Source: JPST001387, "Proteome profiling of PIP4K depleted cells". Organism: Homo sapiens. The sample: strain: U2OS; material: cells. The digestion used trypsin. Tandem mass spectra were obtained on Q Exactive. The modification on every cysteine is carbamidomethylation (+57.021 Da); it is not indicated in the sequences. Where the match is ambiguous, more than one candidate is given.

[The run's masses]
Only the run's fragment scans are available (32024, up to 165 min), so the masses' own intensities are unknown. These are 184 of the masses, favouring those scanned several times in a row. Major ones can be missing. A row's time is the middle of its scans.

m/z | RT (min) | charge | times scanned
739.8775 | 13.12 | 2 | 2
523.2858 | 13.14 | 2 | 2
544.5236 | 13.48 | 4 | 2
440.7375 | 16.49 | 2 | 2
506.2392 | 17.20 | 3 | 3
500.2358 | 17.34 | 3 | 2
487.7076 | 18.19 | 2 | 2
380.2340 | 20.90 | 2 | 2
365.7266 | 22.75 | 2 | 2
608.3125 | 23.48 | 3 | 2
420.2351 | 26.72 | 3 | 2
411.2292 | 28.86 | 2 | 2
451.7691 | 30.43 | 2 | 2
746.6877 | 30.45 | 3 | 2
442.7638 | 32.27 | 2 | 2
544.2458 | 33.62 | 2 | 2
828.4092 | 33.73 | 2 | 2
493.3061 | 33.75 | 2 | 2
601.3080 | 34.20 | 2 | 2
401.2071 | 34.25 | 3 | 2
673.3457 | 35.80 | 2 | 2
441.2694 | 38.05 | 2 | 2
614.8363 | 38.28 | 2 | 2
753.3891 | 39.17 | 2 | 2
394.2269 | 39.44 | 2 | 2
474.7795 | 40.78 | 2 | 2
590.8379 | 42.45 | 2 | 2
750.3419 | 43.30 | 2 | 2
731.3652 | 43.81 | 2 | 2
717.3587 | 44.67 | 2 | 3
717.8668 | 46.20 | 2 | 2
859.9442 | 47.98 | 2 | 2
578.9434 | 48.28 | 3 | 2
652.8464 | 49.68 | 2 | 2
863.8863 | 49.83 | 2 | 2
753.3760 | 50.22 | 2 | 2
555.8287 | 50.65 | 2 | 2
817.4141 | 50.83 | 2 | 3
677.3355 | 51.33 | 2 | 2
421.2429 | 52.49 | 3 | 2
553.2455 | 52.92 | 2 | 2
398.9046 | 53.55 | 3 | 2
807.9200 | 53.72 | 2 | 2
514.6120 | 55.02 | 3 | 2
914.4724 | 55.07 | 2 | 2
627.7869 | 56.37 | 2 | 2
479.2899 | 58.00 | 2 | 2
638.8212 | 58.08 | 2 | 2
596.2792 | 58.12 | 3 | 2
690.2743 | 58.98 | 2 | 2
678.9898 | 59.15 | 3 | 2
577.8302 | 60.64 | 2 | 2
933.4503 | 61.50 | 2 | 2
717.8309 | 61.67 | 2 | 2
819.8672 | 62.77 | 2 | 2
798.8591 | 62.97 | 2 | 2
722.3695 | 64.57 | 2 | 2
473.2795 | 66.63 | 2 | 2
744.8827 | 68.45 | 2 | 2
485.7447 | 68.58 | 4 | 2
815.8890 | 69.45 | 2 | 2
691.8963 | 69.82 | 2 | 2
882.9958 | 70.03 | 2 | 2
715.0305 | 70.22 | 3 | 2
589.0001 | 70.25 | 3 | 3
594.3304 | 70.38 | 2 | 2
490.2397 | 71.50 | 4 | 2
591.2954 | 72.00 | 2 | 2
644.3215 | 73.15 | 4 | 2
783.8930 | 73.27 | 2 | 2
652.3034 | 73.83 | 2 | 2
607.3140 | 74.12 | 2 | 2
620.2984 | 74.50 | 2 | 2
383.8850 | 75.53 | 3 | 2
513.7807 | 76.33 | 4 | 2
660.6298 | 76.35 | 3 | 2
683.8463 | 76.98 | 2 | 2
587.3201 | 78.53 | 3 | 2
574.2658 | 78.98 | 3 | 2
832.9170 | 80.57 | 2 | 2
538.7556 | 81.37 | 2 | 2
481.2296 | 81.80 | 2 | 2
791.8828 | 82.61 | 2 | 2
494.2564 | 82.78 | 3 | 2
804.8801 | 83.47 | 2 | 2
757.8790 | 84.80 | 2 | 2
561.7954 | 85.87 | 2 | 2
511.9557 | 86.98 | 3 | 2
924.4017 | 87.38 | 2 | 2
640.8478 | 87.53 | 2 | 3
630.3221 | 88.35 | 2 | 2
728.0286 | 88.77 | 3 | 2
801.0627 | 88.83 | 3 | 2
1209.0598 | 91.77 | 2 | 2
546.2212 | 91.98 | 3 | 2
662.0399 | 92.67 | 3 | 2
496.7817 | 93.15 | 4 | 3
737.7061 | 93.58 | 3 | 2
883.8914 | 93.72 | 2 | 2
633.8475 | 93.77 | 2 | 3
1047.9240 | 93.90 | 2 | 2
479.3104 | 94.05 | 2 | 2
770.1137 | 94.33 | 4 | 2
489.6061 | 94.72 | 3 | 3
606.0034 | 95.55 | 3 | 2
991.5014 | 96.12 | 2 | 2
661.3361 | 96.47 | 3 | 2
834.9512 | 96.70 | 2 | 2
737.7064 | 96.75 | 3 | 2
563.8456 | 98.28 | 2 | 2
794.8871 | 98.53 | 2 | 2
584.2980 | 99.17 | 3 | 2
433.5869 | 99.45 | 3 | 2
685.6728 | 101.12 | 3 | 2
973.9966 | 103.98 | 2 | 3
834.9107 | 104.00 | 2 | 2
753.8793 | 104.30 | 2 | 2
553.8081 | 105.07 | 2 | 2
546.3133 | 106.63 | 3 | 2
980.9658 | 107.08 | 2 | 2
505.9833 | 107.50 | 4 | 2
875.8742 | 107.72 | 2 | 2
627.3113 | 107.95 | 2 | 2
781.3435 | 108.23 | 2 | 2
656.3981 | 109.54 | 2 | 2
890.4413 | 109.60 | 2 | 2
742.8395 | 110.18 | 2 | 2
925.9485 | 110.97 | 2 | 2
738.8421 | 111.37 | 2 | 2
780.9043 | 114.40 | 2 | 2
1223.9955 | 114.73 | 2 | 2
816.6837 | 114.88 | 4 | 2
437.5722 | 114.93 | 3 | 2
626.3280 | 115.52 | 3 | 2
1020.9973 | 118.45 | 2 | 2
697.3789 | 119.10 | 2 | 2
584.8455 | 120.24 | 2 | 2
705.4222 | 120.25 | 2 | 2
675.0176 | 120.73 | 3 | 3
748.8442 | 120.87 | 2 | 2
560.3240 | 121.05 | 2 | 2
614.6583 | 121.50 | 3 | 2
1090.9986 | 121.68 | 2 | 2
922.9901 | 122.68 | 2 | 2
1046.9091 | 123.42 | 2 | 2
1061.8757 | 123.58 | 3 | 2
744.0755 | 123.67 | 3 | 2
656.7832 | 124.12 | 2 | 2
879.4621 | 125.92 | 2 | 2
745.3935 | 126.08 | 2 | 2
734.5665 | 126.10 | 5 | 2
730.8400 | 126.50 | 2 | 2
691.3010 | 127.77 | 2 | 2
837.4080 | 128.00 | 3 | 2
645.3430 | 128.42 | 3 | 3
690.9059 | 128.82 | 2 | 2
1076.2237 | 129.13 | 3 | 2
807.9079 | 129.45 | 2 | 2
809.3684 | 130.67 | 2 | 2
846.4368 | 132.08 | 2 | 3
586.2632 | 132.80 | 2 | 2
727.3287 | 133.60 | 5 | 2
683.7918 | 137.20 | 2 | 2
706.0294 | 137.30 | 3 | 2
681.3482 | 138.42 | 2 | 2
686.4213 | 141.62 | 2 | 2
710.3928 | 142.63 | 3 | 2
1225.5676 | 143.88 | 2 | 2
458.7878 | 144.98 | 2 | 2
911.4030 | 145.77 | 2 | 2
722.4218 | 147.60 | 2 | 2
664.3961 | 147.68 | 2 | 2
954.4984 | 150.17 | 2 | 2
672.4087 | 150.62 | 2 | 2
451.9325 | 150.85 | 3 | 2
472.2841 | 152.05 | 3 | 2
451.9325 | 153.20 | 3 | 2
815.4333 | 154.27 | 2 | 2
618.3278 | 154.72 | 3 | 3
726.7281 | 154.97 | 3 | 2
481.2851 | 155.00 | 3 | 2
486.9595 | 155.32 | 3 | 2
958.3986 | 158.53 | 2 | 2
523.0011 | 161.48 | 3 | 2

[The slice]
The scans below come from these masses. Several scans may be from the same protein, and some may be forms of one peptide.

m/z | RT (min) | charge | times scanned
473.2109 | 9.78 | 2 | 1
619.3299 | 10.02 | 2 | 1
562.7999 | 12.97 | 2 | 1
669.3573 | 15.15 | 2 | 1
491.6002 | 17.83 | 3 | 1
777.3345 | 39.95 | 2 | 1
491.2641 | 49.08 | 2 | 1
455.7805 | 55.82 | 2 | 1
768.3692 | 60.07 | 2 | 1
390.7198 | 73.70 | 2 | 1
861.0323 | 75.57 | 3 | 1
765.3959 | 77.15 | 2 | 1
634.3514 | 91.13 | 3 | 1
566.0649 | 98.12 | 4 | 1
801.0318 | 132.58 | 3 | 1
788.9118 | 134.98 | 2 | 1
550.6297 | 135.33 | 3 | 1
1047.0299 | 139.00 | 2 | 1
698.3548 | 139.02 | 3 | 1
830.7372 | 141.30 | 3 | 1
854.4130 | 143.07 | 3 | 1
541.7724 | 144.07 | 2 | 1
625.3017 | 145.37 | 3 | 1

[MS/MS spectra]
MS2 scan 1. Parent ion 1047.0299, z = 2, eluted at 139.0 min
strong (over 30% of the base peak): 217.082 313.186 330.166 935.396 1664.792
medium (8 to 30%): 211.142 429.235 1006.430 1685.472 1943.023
Candidates:
1. SEIVPLFTSLASDEQDSVR 0.90
From: Serine/threonine-protein phosphatase 2A 65 kDa regulatory subunit A beta isoform (PPP2R1B, P30154)
Annotation:
  211.142 internal-PL
  217.082 b_2
  330.166 b_3
  429.235 b_4
  935.396 y_8
  1006.430 y_9
  1664.792 y_15

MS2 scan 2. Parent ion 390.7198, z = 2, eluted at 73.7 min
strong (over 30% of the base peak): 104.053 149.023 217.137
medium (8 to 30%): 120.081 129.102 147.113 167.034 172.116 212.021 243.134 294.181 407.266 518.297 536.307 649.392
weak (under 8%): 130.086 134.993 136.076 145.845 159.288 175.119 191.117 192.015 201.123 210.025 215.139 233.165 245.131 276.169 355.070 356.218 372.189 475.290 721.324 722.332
Candidates: no confident match

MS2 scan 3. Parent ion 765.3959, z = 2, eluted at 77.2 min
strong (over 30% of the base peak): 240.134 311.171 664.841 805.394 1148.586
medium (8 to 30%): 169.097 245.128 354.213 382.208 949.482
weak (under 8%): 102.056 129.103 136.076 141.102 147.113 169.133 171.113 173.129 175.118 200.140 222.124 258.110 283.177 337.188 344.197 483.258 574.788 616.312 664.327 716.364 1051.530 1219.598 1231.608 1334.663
Candidates:
1. APAAAPFVPFSGGGQR 0.90
From: Tether containing UBX domain for GLUT4 (ASPSCR1, Q9BZE9)
Annotation:
  141.102 a_2
  169.097 b_2
  175.118 y_1
  222.124 b_3-H2O
  240.134 b_3
  245.128 internal-PF
  283.177 a_4
  311.171 b_4
  344.197 internal-PFV
  354.213 a_5
  382.208 b_5
  805.394 y_8
  1051.530 y_10
  1148.586 y_11

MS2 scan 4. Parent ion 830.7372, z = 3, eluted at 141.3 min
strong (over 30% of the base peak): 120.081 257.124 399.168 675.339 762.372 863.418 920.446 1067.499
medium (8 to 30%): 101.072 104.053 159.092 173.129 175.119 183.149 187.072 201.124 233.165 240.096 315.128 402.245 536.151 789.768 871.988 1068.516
Candidates:
1. GEQQPISSPWDVVFGTSGSEVQR 0.90
From: NHL repeat-containing protein 2 (NHLRC2, Q8NBF2)
Annotation:
  101.072 Imm-Q
  120.081 Imm-F
  159.092 Imm-W
  173.129 internal-IS-CO
  175.119 y_1
  187.072 b_2
  201.124 internal-IS
  257.124 internal-QQ
  315.128 b_3
  399.168 internal-PWD
  402.245 y_3
  675.339 y_6
  762.372 y_7
  863.418 y_8
  920.446 y_9
  1067.499 y_10

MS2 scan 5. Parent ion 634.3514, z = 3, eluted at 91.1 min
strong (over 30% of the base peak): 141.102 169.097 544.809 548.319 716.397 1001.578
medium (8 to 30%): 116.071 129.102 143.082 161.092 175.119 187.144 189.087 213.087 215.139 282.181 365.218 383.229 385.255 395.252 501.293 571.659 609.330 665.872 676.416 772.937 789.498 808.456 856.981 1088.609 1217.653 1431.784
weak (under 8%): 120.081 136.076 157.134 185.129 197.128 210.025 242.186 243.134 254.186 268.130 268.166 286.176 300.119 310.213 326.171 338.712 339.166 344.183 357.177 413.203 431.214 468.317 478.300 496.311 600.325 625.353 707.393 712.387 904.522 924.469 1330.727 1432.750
Candidates:
1. STPAITLESPDIKYPLR 0.99
From: NADH-cytochrome b5 reductase 3 (CYB5R3, P00387)
Annotation:
  136.076 Imm-Y
  141.102 internal-PA-CO
  157.134 internal-AI-CO
  161.092 a_2
  169.097 internal-PA
  175.119 y_1
  185.129 internal-AI
  187.144 internal-IT-CO
  189.087 b_2
  197.128 internal-IT-H2O
  213.087 internal-PD
  215.139 internal-IT
  242.186 internal-IK
  243.134 internal-LE
  268.130 b_3-H2O
  268.166 internal-AIT-H2O
  282.181 internal-PAI
  286.176 internal-AIT
  300.119 internal-SPD
  326.171 internal-PDI
  338.712 y_5++
  339.166 b_4-H2O
  344.183 internal-TLE
  357.177 b_4
  383.229 internal-TPAI
  385.255 y_3
  395.252 y_6++
  413.203 internal-SPDI
  431.214 internal-TLES
  496.311 internal-PAITL
  501.293 y_8++
  544.809 y_9++
  548.319 y_4
  571.659 y_15+++
  600.325 y_10-H2O++
  609.330 y_10++
  625.353 internal-PAITLE
  665.872 y_11++
  676.416 y_5
  707.393 y_12-H2O++
  716.397 y_12++
  772.937 y_13++
  789.498 y_6
  808.456 y_14++
  856.981 y_15++
  904.522 y_7
  1001.578 y_8
  1088.609 y_9
  1217.653 y_10
  1330.727 y_11
  1431.784 y_12

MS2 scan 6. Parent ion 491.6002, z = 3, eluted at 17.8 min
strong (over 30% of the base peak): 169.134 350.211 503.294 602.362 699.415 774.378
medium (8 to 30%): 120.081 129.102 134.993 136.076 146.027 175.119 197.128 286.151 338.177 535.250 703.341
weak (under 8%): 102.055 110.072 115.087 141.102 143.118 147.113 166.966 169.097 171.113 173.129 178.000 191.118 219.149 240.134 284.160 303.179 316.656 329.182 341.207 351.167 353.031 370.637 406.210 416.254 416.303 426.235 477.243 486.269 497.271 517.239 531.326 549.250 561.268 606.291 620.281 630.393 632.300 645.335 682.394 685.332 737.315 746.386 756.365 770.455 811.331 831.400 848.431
Candidates:
1. TITRLNEEVNQR 0.90
From: Isoform 3 of Mitogen-activated protein kinase kinase kinase 20 (MAP3K20, Q9NYL2-3)
Annotation:
  102.055 Imm-E
  175.119 y_1
  197.128 b_2-H2O
  286.151 y_2-NH3
  303.179 y_2
  341.207 b_6-H2O++
  350.211 b_6++
  645.335 y_5
  682.394 b_6-NH3
  699.415 b_6
  756.365 y_6-H2O
  774.378 y_6

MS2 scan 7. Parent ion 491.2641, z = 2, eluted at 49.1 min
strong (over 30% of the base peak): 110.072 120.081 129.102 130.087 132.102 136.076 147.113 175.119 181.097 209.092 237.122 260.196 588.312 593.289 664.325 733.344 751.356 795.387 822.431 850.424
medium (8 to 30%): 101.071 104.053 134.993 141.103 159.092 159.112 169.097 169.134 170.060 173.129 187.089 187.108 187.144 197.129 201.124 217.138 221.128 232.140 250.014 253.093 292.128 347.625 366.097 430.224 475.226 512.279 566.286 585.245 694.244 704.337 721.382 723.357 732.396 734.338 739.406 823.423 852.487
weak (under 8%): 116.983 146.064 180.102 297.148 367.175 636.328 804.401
Candidates:
1. RCLYASVL 0.98
From: Elongation factor 2 (EEF2, P13639)
Annotation:
  132.102 y_1
  136.076 Imm-Y
  297.148 b_4++
  367.175 b_6-H2O++
  430.224 b_3
  593.289 b_4
  636.328 a_5
  664.325 b_5
  723.357 a_6
  733.344 b_6-H2O
  751.356 b_6
  822.431 a_7
  850.424 b_7

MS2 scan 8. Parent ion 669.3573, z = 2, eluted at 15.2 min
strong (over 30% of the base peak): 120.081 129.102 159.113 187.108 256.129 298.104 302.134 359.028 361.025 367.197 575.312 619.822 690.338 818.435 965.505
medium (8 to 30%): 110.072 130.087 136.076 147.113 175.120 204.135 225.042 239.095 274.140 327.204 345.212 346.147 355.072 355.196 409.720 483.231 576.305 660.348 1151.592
Candidates:
1. VSSVFKDEATVR 0.99
From: Ran GTPase-activating protein 1 (RANGAP1, P46060)
Annotation:
  120.081 Imm-F
  159.113 a_2
  175.120 y_1
  187.108 b_2
  256.129 b_3-H2O
  274.140 b_3
  302.134 internal-EAT
  355.196 b_4-H2O
  409.720 y_7++
  575.312 y_5
  576.305 y_10++
  619.822 y_11++
  660.348 precursor-H2O++
  690.338 y_6
  818.435 y_7
  965.505 y_8
  1151.592 y_10

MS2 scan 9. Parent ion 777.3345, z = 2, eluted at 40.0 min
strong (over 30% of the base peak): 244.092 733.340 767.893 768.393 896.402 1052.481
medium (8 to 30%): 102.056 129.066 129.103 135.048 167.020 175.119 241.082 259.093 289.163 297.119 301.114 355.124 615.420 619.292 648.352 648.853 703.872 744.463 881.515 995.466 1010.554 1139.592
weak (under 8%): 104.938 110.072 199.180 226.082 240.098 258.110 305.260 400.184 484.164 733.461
Candidates:
1. EENEGVYNGSWGGR 0.99
From: Alpha-aminoadipic semialdehyde dehydrogenase (ALDH7A1, P49419)
Annotation:
  102.056 a_1
  175.119 y_1
  226.082 internal-EN-H2O
  241.082 b_2-H2O
  244.092 internal-EN
  259.093 b_2
  289.163 y_3
  301.114 internal-NEG
  355.124 b_3-H2O
  400.184 internal-NEGV
  484.164 b_4-H2O
  619.292 y_6
  733.340 y_7
  896.402 y_8
  995.466 y_9
  1052.481 y_10

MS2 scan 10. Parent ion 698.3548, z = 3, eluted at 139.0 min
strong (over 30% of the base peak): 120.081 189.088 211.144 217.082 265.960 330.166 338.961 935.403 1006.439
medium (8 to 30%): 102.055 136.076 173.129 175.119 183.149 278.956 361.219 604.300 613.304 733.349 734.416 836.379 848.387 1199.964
Same neutral mass as scan 1, in a different charge state and at about the same time. Shared peaks include scan 1's b_2, b_3, y_8 and y_9.
Candidates:
1. SEIVPLFTSLASDEQDSVR 0.99
From: Serine/threonine-protein phosphatase 2A 65 kDa regulatory subunit A beta isoform (PPP2R1B, P30154)
Annotation:
  102.055 Imm-E
  120.081 Imm-F
  175.119 y_1
  183.149 internal-PL-CO
  189.088 a_2
  211.144 internal-PL
  217.082 b_2
  330.166 b_3
  361.219 y_3
  604.300 y_5
  733.349 y_6
  935.403 y_8
  1006.439 y_9

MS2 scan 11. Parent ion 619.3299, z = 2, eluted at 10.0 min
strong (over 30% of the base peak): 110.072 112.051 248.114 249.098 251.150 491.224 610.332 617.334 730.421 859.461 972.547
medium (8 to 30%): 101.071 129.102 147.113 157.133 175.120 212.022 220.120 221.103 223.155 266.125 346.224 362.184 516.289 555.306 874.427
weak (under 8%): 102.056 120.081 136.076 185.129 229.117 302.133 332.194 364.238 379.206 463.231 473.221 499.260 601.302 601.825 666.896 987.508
Candidates:
1. QHLEITGGQVR 0.90
2. LHQELENLNK 0.05
More than one sequence is compatible with the scan.
From: Glutamine--tRNA ligase (QARS1, P47897)
Annotation for the leading candidate:
  101.071 a_1
  102.056 Imm-E
  110.072 Imm-H
  175.120 y_1
  223.155 internal-HL-CO
  248.114 b_2-H2O
  249.098 b_2-NH3
  251.150 internal-HL
  266.125 b_2
  362.184 b_3-NH3
  379.206 b_3
  491.224 b_4-NH3
  499.260 y_5-NH3
  516.289 y_5
  555.306 y_10++
  610.332 precursor-H2O++
  617.334 y_6
  730.421 y_7
  859.461 y_8
  972.547 y_9

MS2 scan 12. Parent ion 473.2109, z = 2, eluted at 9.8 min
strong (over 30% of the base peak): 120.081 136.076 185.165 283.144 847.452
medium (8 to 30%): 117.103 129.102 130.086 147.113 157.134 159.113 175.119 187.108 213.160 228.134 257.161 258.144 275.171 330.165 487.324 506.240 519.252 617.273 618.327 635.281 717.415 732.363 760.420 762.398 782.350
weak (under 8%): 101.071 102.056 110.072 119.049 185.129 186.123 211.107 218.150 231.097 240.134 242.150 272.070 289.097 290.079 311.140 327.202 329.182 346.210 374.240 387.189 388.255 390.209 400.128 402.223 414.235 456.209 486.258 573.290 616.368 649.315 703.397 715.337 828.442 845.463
Candidates:
1. YFECQAK 0.99
From: Tubulin-folding cofactor B (TBCB, Q99426)
Annotation:
  101.071 Imm-Q
  102.056 Imm-E
  120.081 Imm-F
  129.102 y_1-H2O
  130.086 y_1-NH3
  136.076 Imm-Y
  147.113 y_1
  218.150 y_2
  283.144 a_2
  311.140 b_2
  329.182 y_3-NH3
  346.210 y_3
  506.240 y_4
  617.273 y_5-H2O
  635.281 y_5
  782.350 y_6
Probably mixed in: VSGSELVQK, charge 2, m/z 473.76; its peaks: b_2 187.108, y_2 275.171, y_3 374.240, y_4 487.324, b_6 573.290, y_5 616.368, y_6 703.397, y_7 760.420, y_8 847.452

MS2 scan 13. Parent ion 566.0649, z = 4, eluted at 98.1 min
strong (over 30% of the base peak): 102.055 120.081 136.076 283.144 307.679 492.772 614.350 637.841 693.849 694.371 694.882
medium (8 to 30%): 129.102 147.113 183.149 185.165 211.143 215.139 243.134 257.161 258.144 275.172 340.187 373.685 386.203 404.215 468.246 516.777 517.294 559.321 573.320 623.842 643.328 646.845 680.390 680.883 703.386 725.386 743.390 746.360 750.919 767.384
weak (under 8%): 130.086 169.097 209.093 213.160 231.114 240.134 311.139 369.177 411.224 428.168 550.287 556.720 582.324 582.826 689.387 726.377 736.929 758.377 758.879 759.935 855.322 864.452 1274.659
Candidates:
1. EPEKEIRPALELLEPIEQK 0.99
From: Rab GDP dissociation inhibitor beta (GDI2, P50395)
Annotation:
  102.055 a_1
  129.102 y_1-H2O
  130.086 y_1-NH3
  147.113 y_1
  169.097 internal-PA
  183.149 internal-PI-CO
  209.093 b_2-H2O
  211.143 internal-PI
  215.139 internal-EI-CO
  243.134 internal-EI
  257.161 y_2-H2O
  258.144 y_2-NH3
  275.172 y_2
  307.679 y_5++
  340.187 internal-LEP
  386.203 y_3-H2O
  404.215 y_3
  411.224 internal-PALE
  468.246 internal-PIEQ
  516.777 b_9-H2O++
  517.294 y_4
  573.320 b_10-H2O++
  582.324 b_10++
  582.826 b_10++ 13C
  614.350 y_5
  637.841 b_11-H2O++
  646.845 b_11++
  694.371 b_12-H2O++
  694.882 b_12-NH3++
  703.386 b_12++
  725.386 y_6-H2O
  726.377 b_6
  743.390 y_6
  750.919 b_13-H2O++
  759.935 b_13++
  864.452 b_7-H2O
  1274.659 b_11-H2O

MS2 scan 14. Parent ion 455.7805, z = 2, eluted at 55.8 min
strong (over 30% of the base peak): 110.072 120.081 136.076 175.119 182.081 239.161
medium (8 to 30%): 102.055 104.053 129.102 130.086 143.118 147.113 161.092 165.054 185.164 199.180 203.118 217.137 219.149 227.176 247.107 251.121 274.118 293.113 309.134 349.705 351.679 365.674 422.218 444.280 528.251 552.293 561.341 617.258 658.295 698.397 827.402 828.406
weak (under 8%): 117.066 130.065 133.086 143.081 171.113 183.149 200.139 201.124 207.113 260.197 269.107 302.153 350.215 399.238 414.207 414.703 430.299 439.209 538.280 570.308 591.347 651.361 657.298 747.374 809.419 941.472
Candidates:
1. LVHMGLLK 0.99
From: Ran GTPase-activating protein 1 (RANGAP1, P46060)
Annotation:
  104.053 Imm-M
  110.072 Imm-H
  129.102 y_1-H2O
  130.086 y_1-NH3
  147.113 y_1
  185.164 a_2
  260.197 y_2
  302.153 internal-MGL
  349.705 y_6++
  350.215 b_3
  399.238 y_7++
  430.299 y_4
  439.209 internal-HMGL
  538.280 b_5
  561.341 y_5
  651.361 b_6
  698.397 y_6

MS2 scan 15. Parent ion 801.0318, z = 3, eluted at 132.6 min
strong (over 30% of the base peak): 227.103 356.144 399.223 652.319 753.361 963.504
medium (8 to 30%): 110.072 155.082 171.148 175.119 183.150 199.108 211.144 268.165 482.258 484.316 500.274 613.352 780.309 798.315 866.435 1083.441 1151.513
Candidates:
1. ESGHSNWLGDPEEPLTGFSWR 0.90
From: Atlastin-3 (ATL3, Q6DD88)
Annotation:
  110.072 Imm-H
  175.119 y_1
  183.150 internal-PL-CO
  199.108 internal-PE-CO
  211.144 internal-PL
  227.103 internal-PE
  356.144 internal-PEE
  482.258 y_8++
  652.319 y_5
  753.361 y_6
  780.309 b_7-H2O
  798.315 b_7
  866.435 y_7
  963.504 y_8
  1083.441 b_10

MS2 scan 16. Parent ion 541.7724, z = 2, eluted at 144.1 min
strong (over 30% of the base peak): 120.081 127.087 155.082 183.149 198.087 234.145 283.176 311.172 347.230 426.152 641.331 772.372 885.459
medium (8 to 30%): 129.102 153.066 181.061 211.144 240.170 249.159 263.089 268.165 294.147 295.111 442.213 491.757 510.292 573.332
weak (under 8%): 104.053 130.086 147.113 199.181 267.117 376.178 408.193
Candidates:
1. [Carbamyl]-GPLMMYISK 0.85
2. something unlisted 0.15
From: Elongation factor 2 (EEF2, P13639)
Annotation:
  104.053 Imm-M
  129.102 y_1-H2O
  130.086 y_1-NH3
  147.113 y_1
  183.149 internal-PL-CO
  198.087 b_2
  211.144 internal-PL
  234.145 y_2
  263.089 internal-MM
  267.117 internal-MY-CO
  283.176 a_3
  295.111 internal-MY
  311.172 b_3
  347.230 y_3
  408.193 internal-MYI
  426.152 internal-MMY
  442.213 b_4
  491.757 y_8++
  510.292 y_4
  641.331 y_5
  772.372 y_6
  885.459 y_7

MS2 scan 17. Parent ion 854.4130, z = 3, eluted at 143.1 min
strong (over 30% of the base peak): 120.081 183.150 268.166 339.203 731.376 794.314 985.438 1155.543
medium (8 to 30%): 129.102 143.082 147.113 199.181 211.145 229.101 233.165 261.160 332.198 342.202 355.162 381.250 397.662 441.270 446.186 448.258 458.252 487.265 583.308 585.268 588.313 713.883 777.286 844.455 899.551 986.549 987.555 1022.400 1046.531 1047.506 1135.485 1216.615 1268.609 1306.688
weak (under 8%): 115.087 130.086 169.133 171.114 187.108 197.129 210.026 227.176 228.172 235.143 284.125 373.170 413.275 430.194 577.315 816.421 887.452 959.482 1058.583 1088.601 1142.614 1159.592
Candidates:
1. VYCENQPMLPIGLSDIPGEAMVK 0.90
From: Casein kinase II subunit beta (CSNK2B, P67870)
Annotation:
  129.102 y_1-H2O
  130.086 y_1-NH3
  147.113 y_1
  228.172 y_2-H2O
  235.143 a_2
  268.166 internal-PIG
  284.125 internal-PGE
  355.162 internal-PGEA
  373.170 internal-GLSD
  381.250 internal-LPIG
  448.258 y_4
  583.308 internal-PIGLSD
  585.268 internal-PGEAMV
  713.883 y_14++
  731.376 y_7
  777.286 b_6-NH3
  794.314 b_6
  844.455 y_8
  959.482 y_9
  1022.400 b_8
  1046.531 y_10
  1135.485 b_9
  1159.592 y_11
  1216.615 y_12

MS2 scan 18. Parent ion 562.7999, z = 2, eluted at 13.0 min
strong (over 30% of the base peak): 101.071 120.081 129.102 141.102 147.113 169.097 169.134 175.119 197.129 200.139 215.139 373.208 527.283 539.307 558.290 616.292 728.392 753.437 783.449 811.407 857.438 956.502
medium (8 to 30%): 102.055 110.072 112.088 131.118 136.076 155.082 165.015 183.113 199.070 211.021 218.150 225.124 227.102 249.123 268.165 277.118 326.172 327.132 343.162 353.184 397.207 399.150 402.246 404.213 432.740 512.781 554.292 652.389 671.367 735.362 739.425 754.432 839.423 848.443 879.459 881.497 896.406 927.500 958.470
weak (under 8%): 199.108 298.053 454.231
Candidates:
1. APVEGIGQPEK 0.99
From: SPRY domain-containing protein 4 (SPRYD4, Q8WW59)
Annotation:
  101.071 Imm-Q
  102.055 Imm-E
  129.102 y_1-H2O
  141.102 a_2
  147.113 y_1
  169.097 b_2
  268.165 b_3
  326.172 internal-PVE
  373.208 y_3
  397.207 b_4
  454.231 b_5
  527.283 y_10++
  554.292 precursor-NH3++
  558.290 y_5
  671.367 y_6
  728.392 y_7
  735.362 b_8-NH3
  839.423 y_8-H2O
  857.438 y_8
  956.502 y_9
Probably mixed in: GTVRPANDFNPDADAK, charge 3, m/z 563.27; its peaks: y_2 218.150, y_4 404.213, y_6 616.292, b_8 811.407, b_9 958.470

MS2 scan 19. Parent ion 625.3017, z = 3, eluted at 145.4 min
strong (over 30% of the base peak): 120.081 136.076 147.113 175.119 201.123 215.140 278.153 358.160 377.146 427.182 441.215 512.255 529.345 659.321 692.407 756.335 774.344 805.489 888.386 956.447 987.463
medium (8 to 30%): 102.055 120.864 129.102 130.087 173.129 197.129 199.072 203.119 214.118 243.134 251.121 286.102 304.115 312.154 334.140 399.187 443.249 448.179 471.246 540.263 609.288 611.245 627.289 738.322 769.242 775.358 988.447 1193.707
Candidates:
1. LEDLSESIVNDFAYMK 0.99
From: Transmembrane emp24 domain-containing protein 10 (TMED10, P49755)
Annotation:
  102.055 Imm-E
  120.081 Imm-F
  129.102 y_1-H2O
  130.087 y_1-NH3
  136.076 Imm-Y
  147.113 y_1
  173.129 internal-LS-CO
  201.123 internal-LS
  214.118 internal-VN
  215.140 a_2
  243.134 b_2
  278.153 y_2
  286.102 internal-SES-H2O
  304.115 internal-SES
  334.140 internal-DFA
  358.160 b_3
  377.146 internal-NDF
  441.215 y_3
  443.249 a_4
  471.246 b_4
  512.255 y_4
  540.263 b_5-H2O
  659.321 y_5
  756.335 b_7-H2O
  774.344 b_7
  888.386 y_7
  987.463 y_8

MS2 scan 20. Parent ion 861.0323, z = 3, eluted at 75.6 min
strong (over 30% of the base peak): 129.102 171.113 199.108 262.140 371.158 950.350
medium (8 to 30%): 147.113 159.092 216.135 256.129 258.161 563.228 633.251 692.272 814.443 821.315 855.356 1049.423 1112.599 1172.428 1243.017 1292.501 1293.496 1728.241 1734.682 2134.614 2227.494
Candidates:
1. PTGDFDSKPSWADQVEEEGEDDK 0.99
From: Eukaryotic translation initiation factor 3 subunit G (EIF3G, O75821)
Annotation:
  129.102 y_1-H2O
  147.113 y_1
  159.092 Imm-W
  171.113 a_2
  199.108 b_2
  216.135 internal-SK
  256.129 b_3
  262.140 y_2
  371.158 b_4
  563.228 y_5
  633.251 b_6
  692.272 y_6
  821.315 y_7
  855.356 precursor-NH3+++
  950.350 y_8
  1049.423 y_9
  1292.501 y_11
  1293.496 y_11 13C

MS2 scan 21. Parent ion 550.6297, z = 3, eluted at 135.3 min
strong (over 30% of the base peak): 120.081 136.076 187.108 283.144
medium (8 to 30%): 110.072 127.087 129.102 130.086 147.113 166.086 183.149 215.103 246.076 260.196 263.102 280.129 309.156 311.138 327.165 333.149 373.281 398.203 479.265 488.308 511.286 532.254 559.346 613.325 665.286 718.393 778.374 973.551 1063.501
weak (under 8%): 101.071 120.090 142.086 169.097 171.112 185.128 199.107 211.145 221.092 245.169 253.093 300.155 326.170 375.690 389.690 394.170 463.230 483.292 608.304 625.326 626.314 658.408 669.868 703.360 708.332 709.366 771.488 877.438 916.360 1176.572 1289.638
Candidates:
1. DVPIDHSDLVADLLK 0.99
From: CLIP-associating protein 1 (CLASP1, Q7Z460)
Annotation:
  110.072 Imm-H
  129.102 y_1-H2O
  130.086 y_1-NH3
  147.113 y_1
  187.108 a_2
  215.103 b_2
  260.196 y_2
  300.155 internal-ADL
  326.170 internal-PID
  373.281 y_3
  463.230 internal-PIDH
  479.265 y_13+++
  488.308 y_4
  559.346 y_5
  613.325 y_11++
  658.408 y_6
  665.286 internal-PIDHSD
  669.868 y_12++
  718.393 y_13++
  973.551 y_9

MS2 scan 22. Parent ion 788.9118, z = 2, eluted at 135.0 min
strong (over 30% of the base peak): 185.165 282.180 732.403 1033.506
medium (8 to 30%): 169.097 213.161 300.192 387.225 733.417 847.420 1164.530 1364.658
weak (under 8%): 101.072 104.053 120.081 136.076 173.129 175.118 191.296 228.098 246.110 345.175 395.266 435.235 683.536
Candidates:
1. IVSLMWDPVTPYR 0.99
From: Elongator complex protein 1 (ELP1, O95163)
Annotation:
  104.053 Imm-M
  136.076 Imm-Y
  175.118 y_1
  185.165 a_2
  213.161 b_2
  282.180 b_3-H2O
  300.192 b_3
  395.266 b_4-H2O
  435.235 y_3
  732.403 y_6
  847.420 y_7
  1033.506 y_8
  1164.530 y_9
  1364.658 y_11

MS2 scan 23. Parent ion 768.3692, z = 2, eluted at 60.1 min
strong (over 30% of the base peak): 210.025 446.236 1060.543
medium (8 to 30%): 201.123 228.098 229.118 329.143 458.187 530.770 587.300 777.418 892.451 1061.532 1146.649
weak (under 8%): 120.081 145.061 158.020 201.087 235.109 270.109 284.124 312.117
Candidates:
1. TSGTEPADFALPSSR 0.90
From: TP53-binding protein 1 (TP53BP1, Q12888)
Annotation:
  120.081 Imm-F
  145.061 internal-SG
  228.098 b_3-H2O
  284.124 internal-PAD
  329.143 b_4-H2O
  446.236 y_4
  458.187 b_5-H2O
  530.770 y_10++
  777.418 y_7
  892.451 y_8
  1060.543 y_10

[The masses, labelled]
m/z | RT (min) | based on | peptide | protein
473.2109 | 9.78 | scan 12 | YFECQAK | TBCB
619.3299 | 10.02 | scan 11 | QHLEITGGQVR | QARS1
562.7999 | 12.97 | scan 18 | APVEGIGQPEK | SPRYD4
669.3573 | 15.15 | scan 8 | VSSVFKDEATVR | RANGAP1
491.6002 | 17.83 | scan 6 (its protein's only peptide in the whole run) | TITRLNEEVNQR | MAP3K20 (rests on one peptide)
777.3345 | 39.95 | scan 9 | EENEGVYNGSWGGR | ALDH7A1
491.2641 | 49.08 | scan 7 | RCLYASVL | EEF2
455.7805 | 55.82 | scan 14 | LVHMGLLK | RANGAP1
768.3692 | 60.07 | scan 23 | TSGTEPADFALPSSR | TP53BP1
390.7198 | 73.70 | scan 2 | unknown | -
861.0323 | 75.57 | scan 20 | PTGDFDSKPSWADQVEEEGEDDK | EIF3G
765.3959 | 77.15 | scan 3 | APAAAPFVPFSGGGQR | ASPSCR1
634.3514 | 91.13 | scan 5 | STPAITLESPDIKYPLR | CYB5R3
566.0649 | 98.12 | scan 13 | EPEKEIRPALELLEPIEQK | GDI2
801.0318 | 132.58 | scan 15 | ESGHSNWLGDPEEPLTGFSWR | ATL3
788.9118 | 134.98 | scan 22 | IVSLMWDPVTPYR | ELP1
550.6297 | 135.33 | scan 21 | DVPIDHSDLVADLLK | CLASP1
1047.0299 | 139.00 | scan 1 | SEIVPLFTSLASDEQDSVR | PPP2R1B
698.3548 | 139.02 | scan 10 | SEIVPLFTSLASDEQDSVR | PPP2R1B
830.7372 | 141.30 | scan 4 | GEQQPISSPWDVVFGTSGSEVQR | NHLRC2
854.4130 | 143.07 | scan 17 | VYCENQPMLPIGLSDIPGEAMVK | CSNK2B
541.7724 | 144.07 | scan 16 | [Carbamyl]-GPLMMYISK | EEF2
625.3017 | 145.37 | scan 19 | LEDLSESIVNDFAYMK | TMED10

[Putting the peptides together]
- Scans 7 and 16: 2 peptides of Elongation factor 2 (EEF2, P13639). These scans cover residues 392-400 and 727-734 of its 858 residues.
- Scans 8 and 14: 2 peptides of Ran GTPase-activating protein 1 (RANGAP1, P46060). These scans cover residues 476-487 and 517-524 of its 587 residues.